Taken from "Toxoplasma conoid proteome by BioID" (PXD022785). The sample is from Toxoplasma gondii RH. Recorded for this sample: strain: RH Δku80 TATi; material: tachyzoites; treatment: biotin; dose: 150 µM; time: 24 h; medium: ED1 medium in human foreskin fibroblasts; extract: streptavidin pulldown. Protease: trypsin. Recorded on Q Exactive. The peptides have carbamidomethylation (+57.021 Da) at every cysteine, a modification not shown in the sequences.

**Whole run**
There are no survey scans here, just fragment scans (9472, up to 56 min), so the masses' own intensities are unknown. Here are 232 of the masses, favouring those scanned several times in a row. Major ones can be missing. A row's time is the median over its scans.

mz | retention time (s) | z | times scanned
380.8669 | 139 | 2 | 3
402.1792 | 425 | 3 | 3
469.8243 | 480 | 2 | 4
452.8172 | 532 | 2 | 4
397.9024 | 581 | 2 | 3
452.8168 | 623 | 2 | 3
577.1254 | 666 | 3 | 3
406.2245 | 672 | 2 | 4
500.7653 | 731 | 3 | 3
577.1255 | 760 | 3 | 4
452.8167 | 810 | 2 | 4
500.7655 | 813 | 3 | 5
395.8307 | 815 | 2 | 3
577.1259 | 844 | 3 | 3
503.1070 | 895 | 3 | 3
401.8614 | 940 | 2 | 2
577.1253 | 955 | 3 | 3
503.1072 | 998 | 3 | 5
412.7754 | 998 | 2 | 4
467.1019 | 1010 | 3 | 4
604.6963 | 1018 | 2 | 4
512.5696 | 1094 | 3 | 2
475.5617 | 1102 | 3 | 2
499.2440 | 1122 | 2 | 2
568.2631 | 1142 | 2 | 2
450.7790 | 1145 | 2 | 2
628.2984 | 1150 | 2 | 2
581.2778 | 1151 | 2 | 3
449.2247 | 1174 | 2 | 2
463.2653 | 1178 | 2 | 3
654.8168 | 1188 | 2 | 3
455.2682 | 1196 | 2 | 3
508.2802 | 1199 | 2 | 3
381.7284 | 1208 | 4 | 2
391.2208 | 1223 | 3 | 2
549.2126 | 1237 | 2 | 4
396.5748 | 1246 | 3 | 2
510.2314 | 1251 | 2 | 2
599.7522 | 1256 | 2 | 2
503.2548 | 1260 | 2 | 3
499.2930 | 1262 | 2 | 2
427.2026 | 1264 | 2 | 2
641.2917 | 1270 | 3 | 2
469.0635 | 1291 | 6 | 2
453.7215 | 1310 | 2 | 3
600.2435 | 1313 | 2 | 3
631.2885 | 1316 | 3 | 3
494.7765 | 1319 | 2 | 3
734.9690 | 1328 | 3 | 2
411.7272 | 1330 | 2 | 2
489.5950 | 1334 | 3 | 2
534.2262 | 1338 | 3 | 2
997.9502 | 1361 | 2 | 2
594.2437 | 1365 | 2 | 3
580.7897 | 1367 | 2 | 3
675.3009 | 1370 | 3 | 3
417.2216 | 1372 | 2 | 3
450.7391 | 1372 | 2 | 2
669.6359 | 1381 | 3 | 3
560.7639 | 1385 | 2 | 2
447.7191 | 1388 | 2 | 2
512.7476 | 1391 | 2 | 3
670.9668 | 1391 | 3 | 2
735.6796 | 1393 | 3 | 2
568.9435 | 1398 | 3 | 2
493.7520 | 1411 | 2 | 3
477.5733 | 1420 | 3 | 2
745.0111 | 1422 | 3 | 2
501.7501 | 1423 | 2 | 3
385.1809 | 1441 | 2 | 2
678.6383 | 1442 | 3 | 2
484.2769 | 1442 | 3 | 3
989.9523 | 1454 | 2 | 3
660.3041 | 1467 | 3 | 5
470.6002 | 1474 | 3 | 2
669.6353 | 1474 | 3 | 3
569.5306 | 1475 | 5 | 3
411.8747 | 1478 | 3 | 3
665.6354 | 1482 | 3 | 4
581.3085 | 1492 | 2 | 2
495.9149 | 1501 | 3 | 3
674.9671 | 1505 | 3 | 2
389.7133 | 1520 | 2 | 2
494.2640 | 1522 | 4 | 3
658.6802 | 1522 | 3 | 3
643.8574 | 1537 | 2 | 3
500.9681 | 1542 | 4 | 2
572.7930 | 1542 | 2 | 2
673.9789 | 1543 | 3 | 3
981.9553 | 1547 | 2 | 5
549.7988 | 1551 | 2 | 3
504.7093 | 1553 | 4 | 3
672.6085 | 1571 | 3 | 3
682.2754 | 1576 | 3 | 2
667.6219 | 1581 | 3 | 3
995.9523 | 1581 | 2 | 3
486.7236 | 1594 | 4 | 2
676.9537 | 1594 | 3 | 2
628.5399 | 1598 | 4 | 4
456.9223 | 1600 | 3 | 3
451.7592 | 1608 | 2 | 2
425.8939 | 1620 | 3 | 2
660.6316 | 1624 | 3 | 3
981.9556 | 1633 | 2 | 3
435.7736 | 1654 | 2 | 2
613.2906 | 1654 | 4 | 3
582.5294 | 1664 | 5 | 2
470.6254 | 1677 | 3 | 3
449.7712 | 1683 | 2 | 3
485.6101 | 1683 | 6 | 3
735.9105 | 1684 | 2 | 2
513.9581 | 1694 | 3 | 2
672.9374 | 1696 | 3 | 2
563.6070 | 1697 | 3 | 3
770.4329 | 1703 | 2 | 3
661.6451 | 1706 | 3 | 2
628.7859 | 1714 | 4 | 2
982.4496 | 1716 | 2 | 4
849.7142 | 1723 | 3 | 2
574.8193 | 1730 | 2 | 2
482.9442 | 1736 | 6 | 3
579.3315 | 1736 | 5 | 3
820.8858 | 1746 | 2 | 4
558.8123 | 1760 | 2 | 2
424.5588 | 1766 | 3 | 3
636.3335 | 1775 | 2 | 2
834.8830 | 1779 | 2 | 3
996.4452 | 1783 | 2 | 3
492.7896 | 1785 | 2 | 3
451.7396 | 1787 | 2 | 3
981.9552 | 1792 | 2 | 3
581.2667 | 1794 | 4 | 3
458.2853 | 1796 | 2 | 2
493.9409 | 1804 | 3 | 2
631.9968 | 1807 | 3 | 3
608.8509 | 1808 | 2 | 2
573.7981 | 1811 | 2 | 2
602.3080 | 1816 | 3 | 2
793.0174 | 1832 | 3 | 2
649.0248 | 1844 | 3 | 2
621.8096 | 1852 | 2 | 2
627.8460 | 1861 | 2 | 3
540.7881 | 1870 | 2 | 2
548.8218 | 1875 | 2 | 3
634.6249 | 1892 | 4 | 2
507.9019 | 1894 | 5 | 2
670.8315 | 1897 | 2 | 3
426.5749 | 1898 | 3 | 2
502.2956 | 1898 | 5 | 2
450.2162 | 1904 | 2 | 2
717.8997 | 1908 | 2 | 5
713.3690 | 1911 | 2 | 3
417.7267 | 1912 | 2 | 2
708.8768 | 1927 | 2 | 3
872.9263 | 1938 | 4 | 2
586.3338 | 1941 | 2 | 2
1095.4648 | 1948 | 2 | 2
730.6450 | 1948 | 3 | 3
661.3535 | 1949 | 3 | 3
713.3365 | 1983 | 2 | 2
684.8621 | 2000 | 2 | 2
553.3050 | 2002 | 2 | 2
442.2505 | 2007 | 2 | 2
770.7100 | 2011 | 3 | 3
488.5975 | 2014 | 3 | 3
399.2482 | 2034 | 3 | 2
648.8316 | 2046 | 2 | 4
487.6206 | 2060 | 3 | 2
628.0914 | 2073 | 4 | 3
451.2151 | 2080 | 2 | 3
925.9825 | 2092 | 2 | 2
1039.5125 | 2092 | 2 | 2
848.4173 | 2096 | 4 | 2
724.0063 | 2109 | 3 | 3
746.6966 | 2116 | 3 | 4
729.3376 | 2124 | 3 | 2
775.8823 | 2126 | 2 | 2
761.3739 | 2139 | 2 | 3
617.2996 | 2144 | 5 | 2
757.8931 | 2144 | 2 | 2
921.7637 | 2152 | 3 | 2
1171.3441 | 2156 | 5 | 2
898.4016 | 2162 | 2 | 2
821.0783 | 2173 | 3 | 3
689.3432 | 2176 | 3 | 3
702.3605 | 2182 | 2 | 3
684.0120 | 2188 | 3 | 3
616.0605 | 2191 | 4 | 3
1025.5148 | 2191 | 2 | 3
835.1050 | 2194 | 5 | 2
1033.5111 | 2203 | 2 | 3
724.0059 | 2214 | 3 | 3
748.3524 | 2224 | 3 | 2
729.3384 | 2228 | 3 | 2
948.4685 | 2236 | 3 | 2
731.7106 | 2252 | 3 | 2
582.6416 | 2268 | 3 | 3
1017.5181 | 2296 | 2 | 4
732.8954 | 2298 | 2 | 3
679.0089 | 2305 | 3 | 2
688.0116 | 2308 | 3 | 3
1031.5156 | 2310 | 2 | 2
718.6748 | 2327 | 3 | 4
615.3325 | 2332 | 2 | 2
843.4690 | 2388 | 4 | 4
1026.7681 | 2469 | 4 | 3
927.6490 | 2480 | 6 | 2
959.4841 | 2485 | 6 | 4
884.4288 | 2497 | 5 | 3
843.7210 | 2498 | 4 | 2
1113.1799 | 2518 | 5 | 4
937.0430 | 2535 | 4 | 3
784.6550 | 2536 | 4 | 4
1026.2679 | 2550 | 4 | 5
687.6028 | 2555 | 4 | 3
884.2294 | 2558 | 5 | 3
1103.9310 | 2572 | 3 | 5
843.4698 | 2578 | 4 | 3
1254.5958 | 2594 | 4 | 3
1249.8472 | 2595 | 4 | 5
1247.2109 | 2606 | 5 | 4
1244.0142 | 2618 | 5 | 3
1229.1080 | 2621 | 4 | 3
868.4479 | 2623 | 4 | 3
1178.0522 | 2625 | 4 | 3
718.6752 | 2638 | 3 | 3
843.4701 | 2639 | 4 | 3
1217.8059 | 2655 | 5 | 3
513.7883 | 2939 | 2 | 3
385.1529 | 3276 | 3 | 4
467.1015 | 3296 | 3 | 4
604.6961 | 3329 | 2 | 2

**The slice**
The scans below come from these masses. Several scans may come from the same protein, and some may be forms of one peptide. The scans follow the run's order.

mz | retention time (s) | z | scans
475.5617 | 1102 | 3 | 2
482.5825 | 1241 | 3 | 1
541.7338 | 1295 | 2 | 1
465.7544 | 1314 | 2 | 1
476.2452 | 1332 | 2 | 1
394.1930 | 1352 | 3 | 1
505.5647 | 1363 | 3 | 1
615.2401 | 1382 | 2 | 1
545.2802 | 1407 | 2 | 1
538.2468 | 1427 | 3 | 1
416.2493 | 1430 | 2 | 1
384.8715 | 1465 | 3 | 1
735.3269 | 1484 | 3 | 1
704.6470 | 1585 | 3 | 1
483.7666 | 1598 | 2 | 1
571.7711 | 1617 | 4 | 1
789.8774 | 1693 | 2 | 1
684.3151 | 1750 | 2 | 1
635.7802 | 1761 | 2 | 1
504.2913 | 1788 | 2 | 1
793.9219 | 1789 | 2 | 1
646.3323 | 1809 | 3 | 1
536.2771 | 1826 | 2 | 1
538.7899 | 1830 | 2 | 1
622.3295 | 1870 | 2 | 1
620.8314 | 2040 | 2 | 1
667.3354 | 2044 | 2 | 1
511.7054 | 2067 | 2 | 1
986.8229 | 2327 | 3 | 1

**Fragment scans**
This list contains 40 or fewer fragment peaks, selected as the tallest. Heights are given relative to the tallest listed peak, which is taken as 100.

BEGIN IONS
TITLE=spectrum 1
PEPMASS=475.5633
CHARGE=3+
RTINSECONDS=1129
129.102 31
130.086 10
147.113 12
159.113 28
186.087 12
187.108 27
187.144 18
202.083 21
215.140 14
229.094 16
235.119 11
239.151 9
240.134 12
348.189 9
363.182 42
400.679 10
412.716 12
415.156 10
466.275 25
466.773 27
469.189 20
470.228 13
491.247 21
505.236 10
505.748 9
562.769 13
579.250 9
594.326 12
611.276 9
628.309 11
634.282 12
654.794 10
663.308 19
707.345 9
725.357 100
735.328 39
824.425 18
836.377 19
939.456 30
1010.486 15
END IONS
Annotated peaks:
y1 +K	147.113
y4 +SQE	491.247
y5 +H	628.309
y6 +P	725.357
y6 2+	363.182
y7 +V	824.425
y7 2+	412.716
y8 +D	939.456
y8 2+	470.228
y9 +A	1010.486
y9 2+	505.748
y10 2+ +N	562.769
y12 2+ +SN	663.308
b2 +VS	187.108
y1-H2O	129.102
y1-NH3	130.086
y5-NH3	611.276
y6-H2O	707.345
y12-NH3 2+	654.794
a2	159.113
int(NA)	186.087
int(SN)	202.083
int(NN)	229.094
int(PH)	235.119
int(NNAD)	415.156
int(PHSQE)	579.250
Sequence: VSNNADVPHSQEK [99%]
From: Myosin F (TGRH88_065010, A0A7J6JWW4)

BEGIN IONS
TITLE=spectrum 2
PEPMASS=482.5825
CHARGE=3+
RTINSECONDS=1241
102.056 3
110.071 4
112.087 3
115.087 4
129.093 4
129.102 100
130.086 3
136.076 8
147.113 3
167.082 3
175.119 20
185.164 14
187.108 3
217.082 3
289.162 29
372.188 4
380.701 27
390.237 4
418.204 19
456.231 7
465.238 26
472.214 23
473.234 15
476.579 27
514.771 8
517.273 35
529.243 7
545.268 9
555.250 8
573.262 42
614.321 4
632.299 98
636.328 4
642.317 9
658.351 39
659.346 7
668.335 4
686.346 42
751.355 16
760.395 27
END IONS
Annotated peaks:
y1 +R	175.119
y2 +N	289.162
y3 +E	418.204
y4 +V	517.273
y5 +D	632.299
y6 +K	760.395
y6 2+	380.701
b4	472.214
b5 +T	573.262
b6 +L	686.346
b8 2+ +KD	465.238
b9 2+ +V	514.771
y6-NH3 2+	372.188
b5-H2O	555.250
b6-H2O	668.335
b8-H2O 2+	456.231
a5	545.268
a6	658.351
p-H2O 3+	476.579
Imm-E	102.056
Imm-R-NH3	112.087
Sequence: REGETLKDVENR [99%]
From: Eukaryotic translation initiation factor 3 subunit G (BN1205_013280, A0A0F7UU07)

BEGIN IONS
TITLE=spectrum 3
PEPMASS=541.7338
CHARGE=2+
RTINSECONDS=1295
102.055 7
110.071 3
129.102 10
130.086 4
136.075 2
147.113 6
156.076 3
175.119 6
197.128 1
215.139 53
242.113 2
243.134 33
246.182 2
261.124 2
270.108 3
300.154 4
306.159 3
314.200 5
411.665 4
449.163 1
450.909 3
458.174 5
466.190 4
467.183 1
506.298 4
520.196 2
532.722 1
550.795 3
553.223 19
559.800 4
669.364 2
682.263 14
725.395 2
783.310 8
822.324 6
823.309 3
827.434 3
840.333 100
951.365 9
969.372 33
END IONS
Annotated peaks:
y1 +R	175.119
y2 +M	306.159
y3 +C	466.190
y4 +S	553.223
y5 +E	682.263
y6 +T	783.310
y7 +G	840.333
y8 +E	969.372
b2 +IE	243.134
b3 +G	300.154
y3-NH3	449.163
y7-H2O	822.324
y7-NH3	823.309
y7-H2O 2+	411.665
y8-H2O	951.365
a2	215.139
p-H2O 2+	532.722
Imm-E	102.055
Sequence: IEGTESCMR [99%]
From: lipoate--protein ligase (BN1205_019270, V4ZW02)

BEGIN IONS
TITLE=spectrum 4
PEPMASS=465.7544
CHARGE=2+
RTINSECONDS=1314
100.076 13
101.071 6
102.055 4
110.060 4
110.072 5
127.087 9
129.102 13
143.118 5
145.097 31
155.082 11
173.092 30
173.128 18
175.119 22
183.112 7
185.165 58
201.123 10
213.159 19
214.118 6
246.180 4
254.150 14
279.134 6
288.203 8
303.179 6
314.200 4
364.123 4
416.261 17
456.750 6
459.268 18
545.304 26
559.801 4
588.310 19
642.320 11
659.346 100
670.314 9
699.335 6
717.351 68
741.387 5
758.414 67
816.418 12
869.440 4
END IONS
Annotated peaks:
y1 +R	175.119
y2 +L	288.203
y3 +Q	416.261
y4 +E	545.304
y5 +N	659.346
y6 +V	758.414
b2 +AT	173.092
y5-NH3	642.320
y6-NH3	741.387
b2-H2O	155.082
b3-H2O	254.150
a2	145.097
p-H2O 2+	456.750
int(TV-CO)	173.128
int(TV-H2O)	183.112
int(TV)	201.123
int(VN)	214.118
Imm-Q	101.071
Imm-E	102.055
Sequence: ATVNEQLR [99%]
From: Myosin F (TGRH88_065010, A0A7J6JWW4)

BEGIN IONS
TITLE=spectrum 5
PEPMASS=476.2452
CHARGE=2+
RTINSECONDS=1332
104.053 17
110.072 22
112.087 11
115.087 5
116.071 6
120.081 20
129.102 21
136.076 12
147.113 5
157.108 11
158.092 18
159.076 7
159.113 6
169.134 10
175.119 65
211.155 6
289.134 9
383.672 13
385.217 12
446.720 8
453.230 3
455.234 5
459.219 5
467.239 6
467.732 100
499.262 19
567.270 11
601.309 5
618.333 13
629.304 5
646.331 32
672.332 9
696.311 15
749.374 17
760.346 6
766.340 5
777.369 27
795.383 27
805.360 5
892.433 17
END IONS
Annotated peaks:
y1 +R	175.119
y3 +FM	453.230
y4 +N	567.270
y5 +E	696.311
y6 +V	795.383
b3 +RVE	385.217
b4 +N	499.262
b5 +F	646.331
b6 +M	777.369
y1-H2O	157.108
y1-NH3	158.092
y2-NH3	289.134
b5-NH3	629.304
b6-NH3	760.346
a5	618.333
a6	749.374
p-H2O 2+	467.239
p-NH3 2+	467.732
Imm-M	104.053
Imm-R-NH3	112.087
Imm-F	120.081
Sequence: RVENFMR [99%]
From: Myosin F (TGRH88_065010, A0A7J6JWW4)

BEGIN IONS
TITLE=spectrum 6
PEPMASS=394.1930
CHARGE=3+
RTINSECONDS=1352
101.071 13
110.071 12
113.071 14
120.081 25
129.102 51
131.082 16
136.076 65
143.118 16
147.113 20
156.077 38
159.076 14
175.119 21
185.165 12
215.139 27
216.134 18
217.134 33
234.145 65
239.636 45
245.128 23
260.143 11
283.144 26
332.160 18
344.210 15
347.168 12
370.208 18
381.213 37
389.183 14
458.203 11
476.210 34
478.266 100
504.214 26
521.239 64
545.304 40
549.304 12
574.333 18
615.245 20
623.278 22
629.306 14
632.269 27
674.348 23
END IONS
Annotated peaks:
y1 +K	147.113
y2 +S	234.145
y3 +F	381.213
y4 +P	478.266
y4 2+	239.636
y5 +A	549.304
b2 +KM	260.143
b3 +E	389.183
b4 +D	504.214
b5 +Q	632.269
y1-H2O	129.102
y2-H2O	216.134
b5-NH3	615.245
int(PFS)	332.160
Imm-Q	101.071
Imm-F	120.081
Sequence: KMEDQAPFSK [99%]
From: Myosin F (TGRH88_065010, A0A7J6JWW4)

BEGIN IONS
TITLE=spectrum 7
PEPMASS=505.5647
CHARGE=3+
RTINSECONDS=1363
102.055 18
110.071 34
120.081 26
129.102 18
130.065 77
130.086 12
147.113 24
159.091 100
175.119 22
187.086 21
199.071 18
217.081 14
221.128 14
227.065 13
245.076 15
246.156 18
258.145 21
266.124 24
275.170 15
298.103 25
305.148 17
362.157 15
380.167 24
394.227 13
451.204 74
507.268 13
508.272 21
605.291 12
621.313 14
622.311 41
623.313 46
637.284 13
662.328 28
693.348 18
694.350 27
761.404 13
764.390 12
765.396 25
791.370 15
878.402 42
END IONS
Annotated peaks:
y1 +K	147.113
y2 +Q	275.170
y5 +CNI	662.328
y6 +E	791.370
y7 +S	878.402
b2 +HQ	266.124
b3 +N	380.167
b4 +A	451.204
b5 +W	637.284
y1-H2O	129.102
y1-NH3	130.086
y2-NH3	258.145
b3-H2O	362.157
int(SE-H2O)	199.071
int(SE)	217.081
Imm-E	102.055
Imm-H	110.071
Imm-W	159.091
Sequence: HQNAWSECNIQK [99%]
From: lipoate--protein ligase (BN1205_019270, V4ZW02)

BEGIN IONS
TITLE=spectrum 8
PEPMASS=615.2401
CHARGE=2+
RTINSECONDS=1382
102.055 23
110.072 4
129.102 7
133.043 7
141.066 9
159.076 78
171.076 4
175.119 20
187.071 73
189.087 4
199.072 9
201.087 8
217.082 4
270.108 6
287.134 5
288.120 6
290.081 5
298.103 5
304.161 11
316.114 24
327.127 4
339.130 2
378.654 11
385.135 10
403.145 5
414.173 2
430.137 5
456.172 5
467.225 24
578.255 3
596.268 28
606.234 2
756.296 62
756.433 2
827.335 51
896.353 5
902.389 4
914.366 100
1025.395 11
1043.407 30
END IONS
Annotated peaks:
y1 +R	175.119
y2 +E	304.161
y3 +Y	467.225
y4 +E	596.268
y5 +C	756.296
y5 2+	378.654
y6 +A	827.335
y6 2+	414.173
y7 +S	914.366
y8 +E	1043.407
b2 +DA	187.071
b3 +E	316.114
b4 +S	403.145
y2-NH3	287.134
y4-H2O	578.255
y7-H2O	896.353
y8-H2O	1025.395
b3-H2O	298.103
b4-H2O	385.135
b5-H2O	456.172
a2	159.076
a3	288.120
p-H2O 2+	606.234
int(ES-CO)	189.087
int(ES-H2O)	199.072
int(AE)	201.087
int(ES)	217.082
int(CE)	290.081
Imm-E	102.055
Imm-C(cam)	133.043
Sequence: DAESACEYER [99%]
From: Myosin F (TGRH88_065010, A0A7J6JWW4)

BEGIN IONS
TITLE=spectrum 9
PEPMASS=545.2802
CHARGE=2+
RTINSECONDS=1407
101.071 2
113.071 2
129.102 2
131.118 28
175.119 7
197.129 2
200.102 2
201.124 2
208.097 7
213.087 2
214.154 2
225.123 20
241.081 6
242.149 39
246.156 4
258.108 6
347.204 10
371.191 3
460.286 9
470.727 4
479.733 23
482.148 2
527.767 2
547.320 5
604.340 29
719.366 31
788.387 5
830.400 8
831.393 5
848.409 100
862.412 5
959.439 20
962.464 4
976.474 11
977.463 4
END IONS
Annotated peaks:
y1 +R	175.119
y2 +A	246.156
y3 +T	347.204
y4 +L	460.286
y5 +S	547.320
y6 +G	604.340
y7 +D	719.366
y8 +E	848.409
y9 +Q	976.474
b2 +IQ	242.149
b3 +E	371.191
y8-H2O	830.400
y9-NH3	959.439
y9-H2O 2+	479.733
b2-NH3	225.123
a2	214.154
int(SL)	201.124
int(QE)	258.108
Imm-Q	101.071
Sequence: IQEDGSLTAR [99%]
From: Myosin F (TGRH88_065010, A0A7J6JWW4)

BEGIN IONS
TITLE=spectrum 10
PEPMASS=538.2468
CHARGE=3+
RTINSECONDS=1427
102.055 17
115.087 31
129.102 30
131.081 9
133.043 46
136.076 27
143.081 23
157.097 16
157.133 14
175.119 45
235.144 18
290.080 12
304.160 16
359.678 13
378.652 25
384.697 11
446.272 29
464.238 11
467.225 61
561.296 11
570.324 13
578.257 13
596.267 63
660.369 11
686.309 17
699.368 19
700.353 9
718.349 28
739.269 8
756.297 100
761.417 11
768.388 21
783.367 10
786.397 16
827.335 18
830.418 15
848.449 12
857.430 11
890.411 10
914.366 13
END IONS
Compared with scan 8, this peptide measures about 383.25 Da heavier. Recurring here: scan 8's y1, y2, y3, y4, y5, y5 2+, y6 and y7. Shifted by that mass: that scan's b2 to 570.324 (b6 here), b3 to 699.368 (b7 here), b4 to 786.397 (b8 here).
Annotated peaks:
y1 +R	175.119
y2 +E	304.160
y3 +Y	467.225
y4 +E	596.267
y5 +C	756.297
y5 2+	378.652
y6 +A	827.335
y7 +S	914.366
b2 +AA	143.081
b6	570.324
b7 +E	699.368
b8 +S	786.397
b9 +A	857.430
y4-H2O	578.257
y5-NH3	739.269
b8-H2O	768.388
b8-H2O 2+	384.697
a2	115.087
int(CE)	290.080
Imm-E	102.055
Imm-C(cam)	133.043
Imm-Y	136.076
Sequence: AALKDAESACEYER [99%]
From: Myosin F (TGRH88_065010, A0A7J6JWW4)

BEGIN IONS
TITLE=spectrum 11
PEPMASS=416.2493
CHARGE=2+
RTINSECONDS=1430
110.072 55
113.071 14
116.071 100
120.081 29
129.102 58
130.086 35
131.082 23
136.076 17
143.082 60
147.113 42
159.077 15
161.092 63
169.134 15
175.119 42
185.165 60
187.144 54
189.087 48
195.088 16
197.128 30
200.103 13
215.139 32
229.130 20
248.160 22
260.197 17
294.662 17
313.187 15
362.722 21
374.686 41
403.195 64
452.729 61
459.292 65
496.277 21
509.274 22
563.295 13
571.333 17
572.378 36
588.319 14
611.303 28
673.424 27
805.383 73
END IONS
Annotated peaks:
y1 +K	147.113
y2 +L	260.197
y4 +AQ	459.292
y5 +I	572.378
y6 +T	673.424
b2 +AS	159.077
y1-H2O	129.102
y1-NH3	130.086
a2	131.082
Sequence: ASTIAQLK [99%]
From: Myosin F (TGRH88_065010, A0A7J6JWW4)

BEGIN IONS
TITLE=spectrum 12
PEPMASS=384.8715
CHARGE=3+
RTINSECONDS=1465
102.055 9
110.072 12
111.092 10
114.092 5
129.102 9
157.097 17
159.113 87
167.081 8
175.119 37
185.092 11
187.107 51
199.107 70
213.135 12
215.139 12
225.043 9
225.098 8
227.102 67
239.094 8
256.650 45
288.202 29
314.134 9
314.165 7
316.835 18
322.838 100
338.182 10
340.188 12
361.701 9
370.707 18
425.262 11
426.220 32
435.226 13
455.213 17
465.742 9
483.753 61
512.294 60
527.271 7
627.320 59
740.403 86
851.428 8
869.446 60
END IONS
Annotated peaks:
y1 +R	175.119
y2 +L	288.202
y3 +H	425.262
y3 2+	213.135
y4 +S	512.294
y4 2+	256.650
y5 +D	627.320
y5 2+	314.165
y6 +L	740.403
y6 2+	370.707
y7 +E	869.446
y7 2+	435.226
y8 2+ +P	483.753
y8 3+	322.838
y9 2+ +S	527.271
b2 +VS	187.107
y6-H2O 2+	361.701
y7-H2O	851.428
y7-H2O 2+	426.220
a2	159.113
int(SP-CO)	157.097
int(SP-H2O)	167.081
int(SP)	185.092
int(PE-CO)	199.107
int(SH)	225.098
int(PE)	227.102
int(SPE)	314.134
int(SHL)	338.182
int(PEL)	340.188
int(PELD)	455.213
Imm-E	102.055
Imm-H	110.072
Sequence: VSPELDSHLR [99%]
From: lipoate--protein ligase (BN1205_019270, V4ZW02)

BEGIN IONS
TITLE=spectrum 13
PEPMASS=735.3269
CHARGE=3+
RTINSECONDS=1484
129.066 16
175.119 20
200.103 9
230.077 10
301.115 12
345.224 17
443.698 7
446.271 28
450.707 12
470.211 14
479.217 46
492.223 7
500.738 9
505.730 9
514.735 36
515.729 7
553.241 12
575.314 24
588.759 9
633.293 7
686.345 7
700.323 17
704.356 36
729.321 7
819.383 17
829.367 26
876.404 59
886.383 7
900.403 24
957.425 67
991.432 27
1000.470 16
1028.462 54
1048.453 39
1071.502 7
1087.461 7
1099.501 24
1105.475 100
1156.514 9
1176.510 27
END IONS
Annotated peaks:
y1 +R	175.119
y3 +GL	345.224
y4 +T	446.271
y5 +E	575.314
y6 +E	704.356
y7 +D	819.383
y8 +G	876.404
y9 +D	991.432
y10 +G	1048.453
y11 +G	1105.475
y11 2+	553.241
y12 +A	1176.510
y12 2+	588.759
b6	700.323
b7 +E	829.367
b8 +A	900.403
b8 2+	450.707
b9 +G	957.425
b9 2+	479.217
b10 +A	1028.462
b10 2+	514.735
b11 +A	1099.501
b12 +G	1156.514
y6-H2O	686.345
y10-H2O 2+	515.729
y11-H2O	1087.461
b9-H2O 2+	470.211
b10-H2O 2+	505.730
a10	1000.470
a11	1071.502
p-H2O 3+	729.321
int(AG)	129.066
int(AGA)	200.103
int(GGD)	230.077
int(AGGD)	301.115
Sequence: ALREDDEAGAAGGDGDEETGLR [99%]
From: Eukaryotic translation initiation factor 3 subunit G (BN1205_013280, A0A0F7UU07)

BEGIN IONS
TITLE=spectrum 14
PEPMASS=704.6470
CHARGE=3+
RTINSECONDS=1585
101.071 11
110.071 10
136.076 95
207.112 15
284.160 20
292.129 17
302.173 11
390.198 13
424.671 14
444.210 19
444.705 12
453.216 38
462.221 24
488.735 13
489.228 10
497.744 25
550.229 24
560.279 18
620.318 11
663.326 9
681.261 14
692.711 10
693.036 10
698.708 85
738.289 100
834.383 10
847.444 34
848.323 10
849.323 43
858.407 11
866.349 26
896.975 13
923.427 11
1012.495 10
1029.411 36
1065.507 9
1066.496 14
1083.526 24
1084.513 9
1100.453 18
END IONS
Annotated peaks:
y3 +NEK	390.198
y4 +C	550.229
y5 +M	681.261
y6 +G	738.289
y7 +Q	866.349
y8 +Y	1029.411
y9 +A	1100.453
b10	1012.495
b11 +A	1083.526
y7-NH3	849.323
y7-H2O 2+	424.671
b6-NH3	663.326
b9-H2O	923.427
b9-H2O 2+	462.221
b10-H2O 2+	497.744
b11-H2O	1065.507
b11-NH3	1066.496
a1	101.071
int(YQ)	292.129
Imm-H	110.071
Imm-Y	136.076
Sequence: QPHVFASSSAAYQGMCNEK [90%]
From: Myosin F (TGRH88_065010, A0A7J6JWW4)

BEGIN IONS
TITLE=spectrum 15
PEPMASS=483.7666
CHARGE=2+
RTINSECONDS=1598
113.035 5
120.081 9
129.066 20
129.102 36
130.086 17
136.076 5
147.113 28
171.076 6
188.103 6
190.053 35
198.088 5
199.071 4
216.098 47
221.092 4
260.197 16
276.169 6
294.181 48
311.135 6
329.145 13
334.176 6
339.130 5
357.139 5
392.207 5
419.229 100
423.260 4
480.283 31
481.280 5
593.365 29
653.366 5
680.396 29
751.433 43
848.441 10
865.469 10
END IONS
Annotated peaks:
y1 +K	147.113
y2 +L	260.197
y3 +Y	423.260
y4 +G	480.283
y5 +I	593.365
y6 +S	680.396
y7 +A	751.433
y8 +N	865.469
b2 +TN	216.098
y1-H2O	129.102
y1-NH3	130.086
b2-H2O	198.088
b2-NH3	199.071
b4-NH3	357.139
a2	188.103
int(GY)	221.092
int(IGY)	334.176
Imm-Y	136.076
Sequence: TNASIGYLK [99%]
From: Myosin F (TGRH88_065010, A0A7J6JWW4)

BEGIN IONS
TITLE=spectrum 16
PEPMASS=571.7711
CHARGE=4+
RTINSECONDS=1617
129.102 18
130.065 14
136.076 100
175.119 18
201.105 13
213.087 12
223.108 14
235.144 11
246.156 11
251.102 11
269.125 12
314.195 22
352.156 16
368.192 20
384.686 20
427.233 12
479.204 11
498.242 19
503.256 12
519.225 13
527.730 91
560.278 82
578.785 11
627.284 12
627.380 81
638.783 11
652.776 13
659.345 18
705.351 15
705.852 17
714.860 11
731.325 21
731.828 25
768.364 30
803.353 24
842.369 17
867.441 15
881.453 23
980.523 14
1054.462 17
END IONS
Annotated peaks:
y1 +R	175.119
y4 +GHE	498.242
y5 +E	627.284
y7 +SQ	842.369
y8 2+ +D	479.204
y9 +P	1054.462
y9 2+	527.730
y9 3+	352.156
y11 2+ +YS	652.776
b6	768.364
b6 2+	384.686
b7 +L	881.453
b8 +V	980.523
int(PD)	213.087
int(YS-CO)	223.108
int(YS)	251.102
Imm-Y	136.076
Sequence: LPQHYELVYSPDSQEGHER [99%]
From: Myosin F (TGRH88_065010, A0A7J6JWW4)

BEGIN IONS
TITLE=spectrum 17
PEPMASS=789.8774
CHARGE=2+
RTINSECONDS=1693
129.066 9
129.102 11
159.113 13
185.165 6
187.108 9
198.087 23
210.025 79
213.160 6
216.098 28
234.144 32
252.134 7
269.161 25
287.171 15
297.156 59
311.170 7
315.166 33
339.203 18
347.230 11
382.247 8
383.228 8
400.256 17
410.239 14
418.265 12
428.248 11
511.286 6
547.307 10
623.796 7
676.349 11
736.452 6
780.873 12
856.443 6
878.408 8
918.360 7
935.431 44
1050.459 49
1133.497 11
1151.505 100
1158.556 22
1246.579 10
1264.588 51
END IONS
Annotated peaks:
y2 +SK	234.144
y3 +I	347.230
y4 +A	418.265
y5 +E	547.307
y6 +E	676.349
y8 +SD	878.408
y9 +G	935.431
y10 +D	1050.459
y11 +T	1151.505
y12 +L	1264.588
b2 +GA	129.066
b3 +S	216.098
b4 +V	315.166
b5 +L	428.248
y1-H2O	129.102
y4-H2O	400.256
y11-H2O	1133.497
y12-H2O	1246.579
y12-H2O 2+	623.796
b3-H2O	198.087
b4-H2O	297.156
b5-H2O	410.239
b6-H2O	511.286
a4	287.171
p-H2O 2+	780.873
int(SV-CO)	159.113
int(VL-CO)	185.165
int(SV)	187.108
int(VL)	213.160
Sequence: GASVLTDGSDEEAISK [99%]
From: Fumarate hydratase (TGVEG_267330, V5BD96)

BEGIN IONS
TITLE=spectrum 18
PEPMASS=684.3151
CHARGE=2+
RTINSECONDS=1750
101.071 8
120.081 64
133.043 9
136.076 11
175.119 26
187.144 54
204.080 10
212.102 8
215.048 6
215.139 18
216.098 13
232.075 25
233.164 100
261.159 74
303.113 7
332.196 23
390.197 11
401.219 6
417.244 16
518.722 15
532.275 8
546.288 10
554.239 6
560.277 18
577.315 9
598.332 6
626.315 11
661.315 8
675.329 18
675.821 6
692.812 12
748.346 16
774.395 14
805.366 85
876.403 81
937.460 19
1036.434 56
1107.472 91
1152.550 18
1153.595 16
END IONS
Annotated peaks:
y1 +R	175.119
y3 +LE	417.244
y4 +D	532.275
y5 +E	661.315
y6 +S	748.346
y7 +G	805.366
y8 +A	876.403
y9 +C	1036.434
y9 2+	518.722
y10 +A	1107.472
y10 2+	554.239
b2 +FL	261.159
b3 +A	332.196
a2	233.164
int(AC-CO)	204.080
int(AGS)	216.098
int(AC)	232.075
int(ACA)	303.113
Imm-F	120.081
Imm-C(cam)	133.043
Sequence: FLACAGSEDLER [99%]
From: Myosin F (TGRH88_065010, A0A7J6JWW4)

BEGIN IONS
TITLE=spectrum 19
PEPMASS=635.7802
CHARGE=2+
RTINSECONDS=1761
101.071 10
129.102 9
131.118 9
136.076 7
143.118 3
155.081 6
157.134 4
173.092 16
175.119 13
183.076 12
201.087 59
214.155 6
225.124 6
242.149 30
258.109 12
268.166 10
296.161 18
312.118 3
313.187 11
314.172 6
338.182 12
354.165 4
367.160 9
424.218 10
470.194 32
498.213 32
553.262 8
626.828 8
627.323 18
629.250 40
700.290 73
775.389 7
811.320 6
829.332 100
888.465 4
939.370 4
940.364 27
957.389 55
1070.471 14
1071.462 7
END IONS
Annotated peaks:
y1 +R	175.119
y2 +Y	338.182
y3 +C	498.213
y4 +M	629.250
y5 +A	700.290
y6 +E	829.332
y7 +Q	957.389
y8 +L	1070.471
b2 +EA	201.087
b3 +L	314.172
y6-H2O	811.320
y7-NH3	940.364
y7-H2O 2+	470.194
b2-H2O	183.076
b3-H2O	296.161
b4-H2O	424.218
b5-H2O	553.262
a2	173.092
int(LQ-CO)	214.155
int(LQ)	242.149
int(QE)	258.109
int(ALQ)	313.187
Imm-Q	101.071
Imm-Y	136.076
Sequence: EALQEAMCYR [99%]
From: Myosin F (TGRH88_065010, A0A7J6JWW4)

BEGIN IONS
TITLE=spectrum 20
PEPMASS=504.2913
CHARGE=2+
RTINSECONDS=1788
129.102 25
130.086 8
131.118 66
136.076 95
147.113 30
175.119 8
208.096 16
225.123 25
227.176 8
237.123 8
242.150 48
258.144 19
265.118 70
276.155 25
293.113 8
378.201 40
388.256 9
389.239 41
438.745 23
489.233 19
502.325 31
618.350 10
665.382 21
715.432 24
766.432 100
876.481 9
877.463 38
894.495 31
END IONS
Annotated peaks:
y1 +K	147.113
y2 +E	276.155
y3 +L	389.239
y4 +L	502.325
y5 +Y	665.382
y6 +T	766.432
y7 +Q	894.495
b2 +IQ	242.150
y1-H2O	129.102
y1-NH3	130.086
y2-H2O	258.144
y7-H2O	876.481
y7-NH3	877.463
y7-H2O 2+	438.745
b2-NH3	225.123
b4-NH3	489.233
int(LL)	227.176
int(TY-CO)	237.123
int(TY)	265.118
int(TYL)	378.201
Imm-Y	136.076
Sequence: IQTYLLEK [99%]
From: Myosin F (TGRH88_065010, A0A7J6JWW4)

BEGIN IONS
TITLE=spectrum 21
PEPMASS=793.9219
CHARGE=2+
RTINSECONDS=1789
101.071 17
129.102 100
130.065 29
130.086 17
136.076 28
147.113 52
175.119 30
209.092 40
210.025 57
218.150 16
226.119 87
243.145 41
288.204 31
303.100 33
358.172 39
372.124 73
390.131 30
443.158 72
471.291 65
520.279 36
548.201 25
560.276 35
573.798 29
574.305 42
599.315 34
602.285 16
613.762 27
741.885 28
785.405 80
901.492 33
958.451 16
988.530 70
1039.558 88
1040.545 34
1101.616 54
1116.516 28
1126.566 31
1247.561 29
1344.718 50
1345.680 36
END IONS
Annotated peaks:
y1 +K	147.113
y8	901.492
y9 +S	988.530
y10 +L	1101.616
b2 +NK	243.145
b3 +D	358.172
b5 +QL	599.315
b7 +SV	785.405
y1-H2O	129.102
y1-NH3	130.086
b2-NH3	226.119
Imm-Q	101.071
Sequence: NKDQLSVDLQEAVK [99%]
From: Myosin F (TGRH88_065010, A0A7J6JWW4)

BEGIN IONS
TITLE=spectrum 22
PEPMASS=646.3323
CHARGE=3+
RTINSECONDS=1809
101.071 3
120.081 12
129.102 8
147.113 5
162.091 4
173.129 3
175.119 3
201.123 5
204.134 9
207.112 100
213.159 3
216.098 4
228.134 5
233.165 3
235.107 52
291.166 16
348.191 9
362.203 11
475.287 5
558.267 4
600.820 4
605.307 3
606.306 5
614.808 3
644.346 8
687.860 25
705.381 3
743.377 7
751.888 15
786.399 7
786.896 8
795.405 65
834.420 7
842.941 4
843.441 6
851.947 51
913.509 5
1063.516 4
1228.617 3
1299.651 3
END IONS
Annotated peaks:
y1 +K	147.113
y2 +G	204.134
y3 +S	291.166
y4 +A	362.203
y5 +L	475.287
y10	913.509
y13 2+ +SMR	644.346
y14 2+ +S	687.860
y15 2+ +Q	751.888
y16 2+ +S	795.405
y17 2+ +L	851.947
b2 +SF	235.107
b3 +L	348.191
y1-H2O	129.102
y15-NH3 2+	743.377
y16-H2O 2+	786.399
y16-NH3 2+	786.896
y17-H2O 2+	842.941
y17-NH3 2+	843.441
a2	207.112
int(LS-CO)	173.129
int(LS)	201.123
int(VL)	213.159
int(SQ)	216.098
Imm-Q	101.071
Imm-F	120.081
Sequence: SFLSQSSMRPAGNVLASGK [99%]
From: Myosin F (TGRH88_065010, A0A7J6JWW4)

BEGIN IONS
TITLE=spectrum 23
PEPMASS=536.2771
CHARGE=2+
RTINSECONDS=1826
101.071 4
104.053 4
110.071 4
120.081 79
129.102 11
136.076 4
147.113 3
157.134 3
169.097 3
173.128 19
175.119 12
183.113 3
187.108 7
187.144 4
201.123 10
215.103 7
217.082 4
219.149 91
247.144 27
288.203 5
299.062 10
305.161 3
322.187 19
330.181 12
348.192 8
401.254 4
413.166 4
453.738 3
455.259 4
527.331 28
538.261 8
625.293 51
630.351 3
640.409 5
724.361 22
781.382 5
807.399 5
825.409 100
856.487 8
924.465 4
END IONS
Annotated peaks:
y1 +R	175.119
y2 +F	322.187
y4 +SE	538.261
y5 +S	625.293
y6 +V	724.361
y7 +T	825.409
b2 +FV	247.144
b3 +T	348.192
y2-NH3	305.161
y7-H2O	807.399
y8-H2O 2+	453.738
b3-H2O	330.181
a2	219.149
int(VS-H2O)	169.097
int(VT-CO)	173.128
int(VT-H2O)	183.113
int(VS)	187.108
int(VT)	201.123
int(SE)	217.082
Imm-F	120.081
Sequence: FVTVSSEFR [99%]
From: Myosin F (TGRH88_065010, A0A7J6JWW4)

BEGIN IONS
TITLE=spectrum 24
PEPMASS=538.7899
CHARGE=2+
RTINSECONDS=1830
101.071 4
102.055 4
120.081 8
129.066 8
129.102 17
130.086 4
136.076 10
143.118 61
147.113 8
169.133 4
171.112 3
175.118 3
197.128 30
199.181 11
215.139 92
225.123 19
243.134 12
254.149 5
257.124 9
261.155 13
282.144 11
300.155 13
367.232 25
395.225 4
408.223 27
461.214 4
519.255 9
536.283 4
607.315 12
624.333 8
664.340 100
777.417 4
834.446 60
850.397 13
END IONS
Annotated peaks:
y1 +K	147.113
y3 +GG	261.155
y4 +F	408.223
y5 +Q	536.283
y6 +A	607.315
y7 +G	664.340
y9 +GI	834.446
b2 +EI	243.134
b3 +G	300.155
y1-H2O	129.102
y1-NH3	130.086
y5-NH3	519.255
b2-H2O	225.123
b3-H2O	282.144
b4-H2O	395.225
a1	102.055
a2	215.139
int(GA)	129.066
int(IG-CO)	143.118
int(IG)	171.112
int(GAQ)	257.124
Imm-Q	101.071
Imm-F	120.081
Sequence: EIGIGAQFGGK [99%]
From: Fumarate hydratase (TGVEG_267330, V5BD96)

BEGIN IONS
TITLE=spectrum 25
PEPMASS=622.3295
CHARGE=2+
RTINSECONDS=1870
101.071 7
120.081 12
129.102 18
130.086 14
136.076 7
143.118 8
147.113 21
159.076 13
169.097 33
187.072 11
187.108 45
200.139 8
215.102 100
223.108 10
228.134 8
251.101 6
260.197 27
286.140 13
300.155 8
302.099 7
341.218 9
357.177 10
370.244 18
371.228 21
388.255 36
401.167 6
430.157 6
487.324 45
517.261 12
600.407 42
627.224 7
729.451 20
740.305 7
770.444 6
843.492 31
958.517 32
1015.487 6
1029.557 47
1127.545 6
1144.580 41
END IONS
Annotated peaks:
y1 +K	147.113
y2 +L	260.197
y3 +Q	388.255
y4 +V	487.324
y5 +L	600.407
y6 +E	729.451
y7 +N	843.492
y8 +D	958.517
y9 +A	1029.557
y10 +D	1144.580
b2 +VD	215.102
b3 +A	286.140
b4 +D	401.167
y1-H2O	129.102
y1-NH3	130.086
y3-H2O	370.244
y3-NH3	371.228
b6-NH3	627.224
b7-NH3	740.305
a2	187.108
int(DA-CO)	159.076
int(DA)	187.072
int(VQ-CO)	200.139
int(VQ)	228.134
int(DAD)	302.099
int(LVQ)	341.218
int(NEL)	357.177
int(ADNE)	430.157
Imm-Q	101.071
Sequence: VDADNELVQLK [99%]
From: Myosin F (TGRH88_065010, A0A7J6JWW4)

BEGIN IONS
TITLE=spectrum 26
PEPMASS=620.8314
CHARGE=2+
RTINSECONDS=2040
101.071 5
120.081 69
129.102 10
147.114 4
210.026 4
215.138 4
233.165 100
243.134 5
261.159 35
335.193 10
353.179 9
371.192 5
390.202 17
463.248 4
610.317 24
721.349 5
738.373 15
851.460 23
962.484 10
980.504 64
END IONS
Annotated peaks:
y1 +K	147.114
y3 +TS	335.193
y4 +Q	463.248
y5 +F	610.317
y6 +Q	738.373
y7 +L	851.460
y8 +E	980.504
b2 +FI	261.159
b3 +E	390.202
y1-H2O	129.102
y6-NH3	721.349
y8-H2O	962.484
a2	233.165
int(IE-CO)	215.138
int(IE)	243.134
int(ELQ-H2O)	353.179
int(ELQ)	371.192
Imm-Q	101.071
Imm-F	120.081
Sequence: FIELQFQTSK [99%]
From: Myosin F (TGRH88_065010, A0A7J6JWW4)

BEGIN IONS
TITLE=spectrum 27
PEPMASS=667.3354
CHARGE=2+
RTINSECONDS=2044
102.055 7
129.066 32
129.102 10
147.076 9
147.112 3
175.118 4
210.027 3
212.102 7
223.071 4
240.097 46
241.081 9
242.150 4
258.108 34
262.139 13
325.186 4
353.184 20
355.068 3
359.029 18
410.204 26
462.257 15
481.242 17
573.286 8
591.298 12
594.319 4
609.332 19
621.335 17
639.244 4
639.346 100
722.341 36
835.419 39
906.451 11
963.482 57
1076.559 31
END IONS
Annotated peaks:
y1 +K	147.112
y2 +D	262.139
y4 +TV	462.257
y5 +E	591.298
y6 +M	722.341
y7 +L	835.419
y8 +A	906.451
y9 +G	963.482
y10 +L	1076.559
b2 +EQ	258.108
y1-H2O	129.102
y5-H2O	573.286
b2-H2O	240.097
b2-NH3	241.081
b3-H2O	353.184
b4-H2O	410.204
b5-H2O	481.242
b6-H2O	594.319
a1	102.055
int(GA)	129.066
int(QL)	242.150
Sequence: EQLGALMETVDK [99%]
From: Myosin F (TGRH88_065010, A0A7J6JWW4)

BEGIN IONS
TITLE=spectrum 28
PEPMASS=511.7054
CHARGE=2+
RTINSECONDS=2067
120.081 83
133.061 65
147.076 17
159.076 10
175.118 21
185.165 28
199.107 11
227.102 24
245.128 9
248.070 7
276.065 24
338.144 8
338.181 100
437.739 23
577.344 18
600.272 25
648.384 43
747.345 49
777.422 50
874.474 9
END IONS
Annotated peaks:
y1 +R	175.118
y2 +Y	338.181
y4 +FD	600.272
y5 +F	747.345
b2 +DC	276.065
a2	248.070
Imm-F	120.081
Sequence: DCFFDYR [99%]
From: Myosin F (TGRH88_065010, A0A7J6JWW4)

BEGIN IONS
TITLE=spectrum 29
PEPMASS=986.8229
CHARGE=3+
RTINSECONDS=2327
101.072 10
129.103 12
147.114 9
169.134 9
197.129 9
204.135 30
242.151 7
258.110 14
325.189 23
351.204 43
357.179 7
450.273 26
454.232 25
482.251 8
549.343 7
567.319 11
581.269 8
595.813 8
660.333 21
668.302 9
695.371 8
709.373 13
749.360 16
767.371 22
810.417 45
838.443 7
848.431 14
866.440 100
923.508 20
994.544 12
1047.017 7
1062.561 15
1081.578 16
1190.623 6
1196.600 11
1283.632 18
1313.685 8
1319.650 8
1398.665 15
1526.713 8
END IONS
Annotated peaks:
y1 +K	147.114
y2 +G	204.135
y3 +F	351.204
y4 +V	450.273
y5 +V	549.343
y6 +C	709.373
y7 +T	810.417
y8 +I	923.508
y9 +A	994.544
y10 +S	1081.578
y11 +D	1196.600
y12 +S	1283.632
y13 +D	1398.665
y14 +Q	1526.713
y19 2+	1047.017
b5	581.269
b6 +S	668.302
b7 +V	767.371
b8 +V	866.440
b9 2+ +P	482.251
b10 +V	1062.561
b11 +Q	1190.623
b11 2+	595.813
b12 2+ +E	660.333
y1-H2O	129.103
b7-H2O	749.360
b8-H2O	848.431
a8	838.443
int(VP-CO)	169.134
int(VP)	197.129
int(LQ)	242.151
int(QE)	258.110
int(PVQ)	325.189
int(LDQ)	357.179
int(PVQE)	454.232
int(PVQEL)	567.319
int(PVQELQ)	695.371
Imm-Q	101.072
Sequence: SLDQHSVVPVQELQDSDSAITCVVFGK [99%]
From: Myosin F (TGRH88_065010, A0A7J6JWW4)

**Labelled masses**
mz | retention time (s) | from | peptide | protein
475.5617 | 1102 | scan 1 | VSNNADVPHSQEK | Myosin F (A0A7J6JWW4)
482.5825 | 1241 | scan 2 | REGETLKDVENR | Eukaryotic translation initiation factor 3 subunit G (A0A0F7UU07)
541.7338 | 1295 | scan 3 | IEGTESCMR | lipoate--protein ligase (V4ZW02)
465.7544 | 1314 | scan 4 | ATVNEQLR | Myosin F (A0A7J6JWW4)
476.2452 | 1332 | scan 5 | RVENFMR | Myosin F (A0A7J6JWW4)
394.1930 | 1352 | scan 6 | KMEDQAPFSK | Myosin F (A0A7J6JWW4)
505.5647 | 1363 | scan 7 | HQNAWSECNIQK | lipoate--protein ligase (V4ZW02)
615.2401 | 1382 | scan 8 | DAESACEYER | Myosin F (A0A7J6JWW4)
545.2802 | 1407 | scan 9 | IQEDGSLTAR | Myosin F (A0A7J6JWW4)
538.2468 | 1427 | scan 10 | AALKDAESACEYER | Myosin F (A0A7J6JWW4)
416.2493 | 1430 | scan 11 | ASTIAQLK | Myosin F (A0A7J6JWW4)
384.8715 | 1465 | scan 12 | VSPELDSHLR | lipoate--protein ligase (V4ZW02)
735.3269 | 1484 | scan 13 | ALREDDEAGAAGGDGDEETGLR | Eukaryotic translation initiation factor 3 subunit G (A0A0F7UU07)
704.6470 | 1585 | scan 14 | QPHVFASSSAAYQGMCNEK | Myosin F (A0A7J6JWW4)
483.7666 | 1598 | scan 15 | TNASIGYLK | Myosin F (A0A7J6JWW4)
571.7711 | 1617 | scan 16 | LPQHYELVYSPDSQEGHER | Myosin F (A0A7J6JWW4)
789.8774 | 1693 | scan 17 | GASVLTDGSDEEAISK | Fumarate hydratase (V5BD96)
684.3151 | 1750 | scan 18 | FLACAGSEDLER | Myosin F (A0A7J6JWW4)
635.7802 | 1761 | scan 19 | EALQEAMCYR | Myosin F (A0A7J6JWW4)
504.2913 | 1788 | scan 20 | IQTYLLEK | Myosin F (A0A7J6JWW4)
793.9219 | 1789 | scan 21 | NKDQLSVDLQEAVK | Myosin F (A0A7J6JWW4)
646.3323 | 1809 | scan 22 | SFLSQSSMRPAGNVLASGK | Myosin F (A0A7J6JWW4)
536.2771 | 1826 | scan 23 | FVTVSSEFR | Myosin F (A0A7J6JWW4)
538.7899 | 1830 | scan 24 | EIGIGAQFGGK | Fumarate hydratase (V5BD96)
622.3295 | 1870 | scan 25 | VDADNELVQLK | Myosin F (A0A7J6JWW4)
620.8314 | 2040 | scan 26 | FIELQFQTSK | Myosin F (A0A7J6JWW4)
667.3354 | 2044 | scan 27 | EQLGALMETVDK | Myosin F (A0A7J6JWW4)
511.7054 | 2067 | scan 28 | DCFFDYR | Myosin F (A0A7J6JWW4)
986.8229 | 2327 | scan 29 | SLDQHSVVPVQELQDSDSAITCVVFGK | Myosin F (A0A7J6JWW4)

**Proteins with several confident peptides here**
- Scans 1, 4, 5, 6, 8, 9, 10, 11, 14, 15, 16, 18, 19, 20, 21, 22, 23, 25, 26, 27, 28 and 29: 22 peptides of Myosin F (TGRH88_065010, A0A7J6JWW4). These scans cover residues 47-67, 175-193, 218-229, 264-273, 289-296, 445-454, 495-503, 650-663, 693-713, 736-743, 766-772, 903-909, 971-978, 1096-1108, 1147-1160, 1289-1317, 1535-1553 and 1580-1606 of its 1953 residues.
- Scans 2 and 13: 2 peptides of Eukaryotic translation initiation factor 3 subunit G (BN1205_013280, A0A0F7UU07). These scans cover residues 144-165 and 178-189 of its 277 residues.
- Scans 3, 7 and 12: 3 peptides of lipoate--protein ligase (BN1205_019270, V4ZW02). These scans cover residues 173-184, 354-362 and 455-464 of its 476 residues.
- Scans 17 and 24: 2 peptides of Fumarate hydratase (TGVEG_267330, V5BD96). These scans cover residues 348-363 and 512-522 of its 776 residues.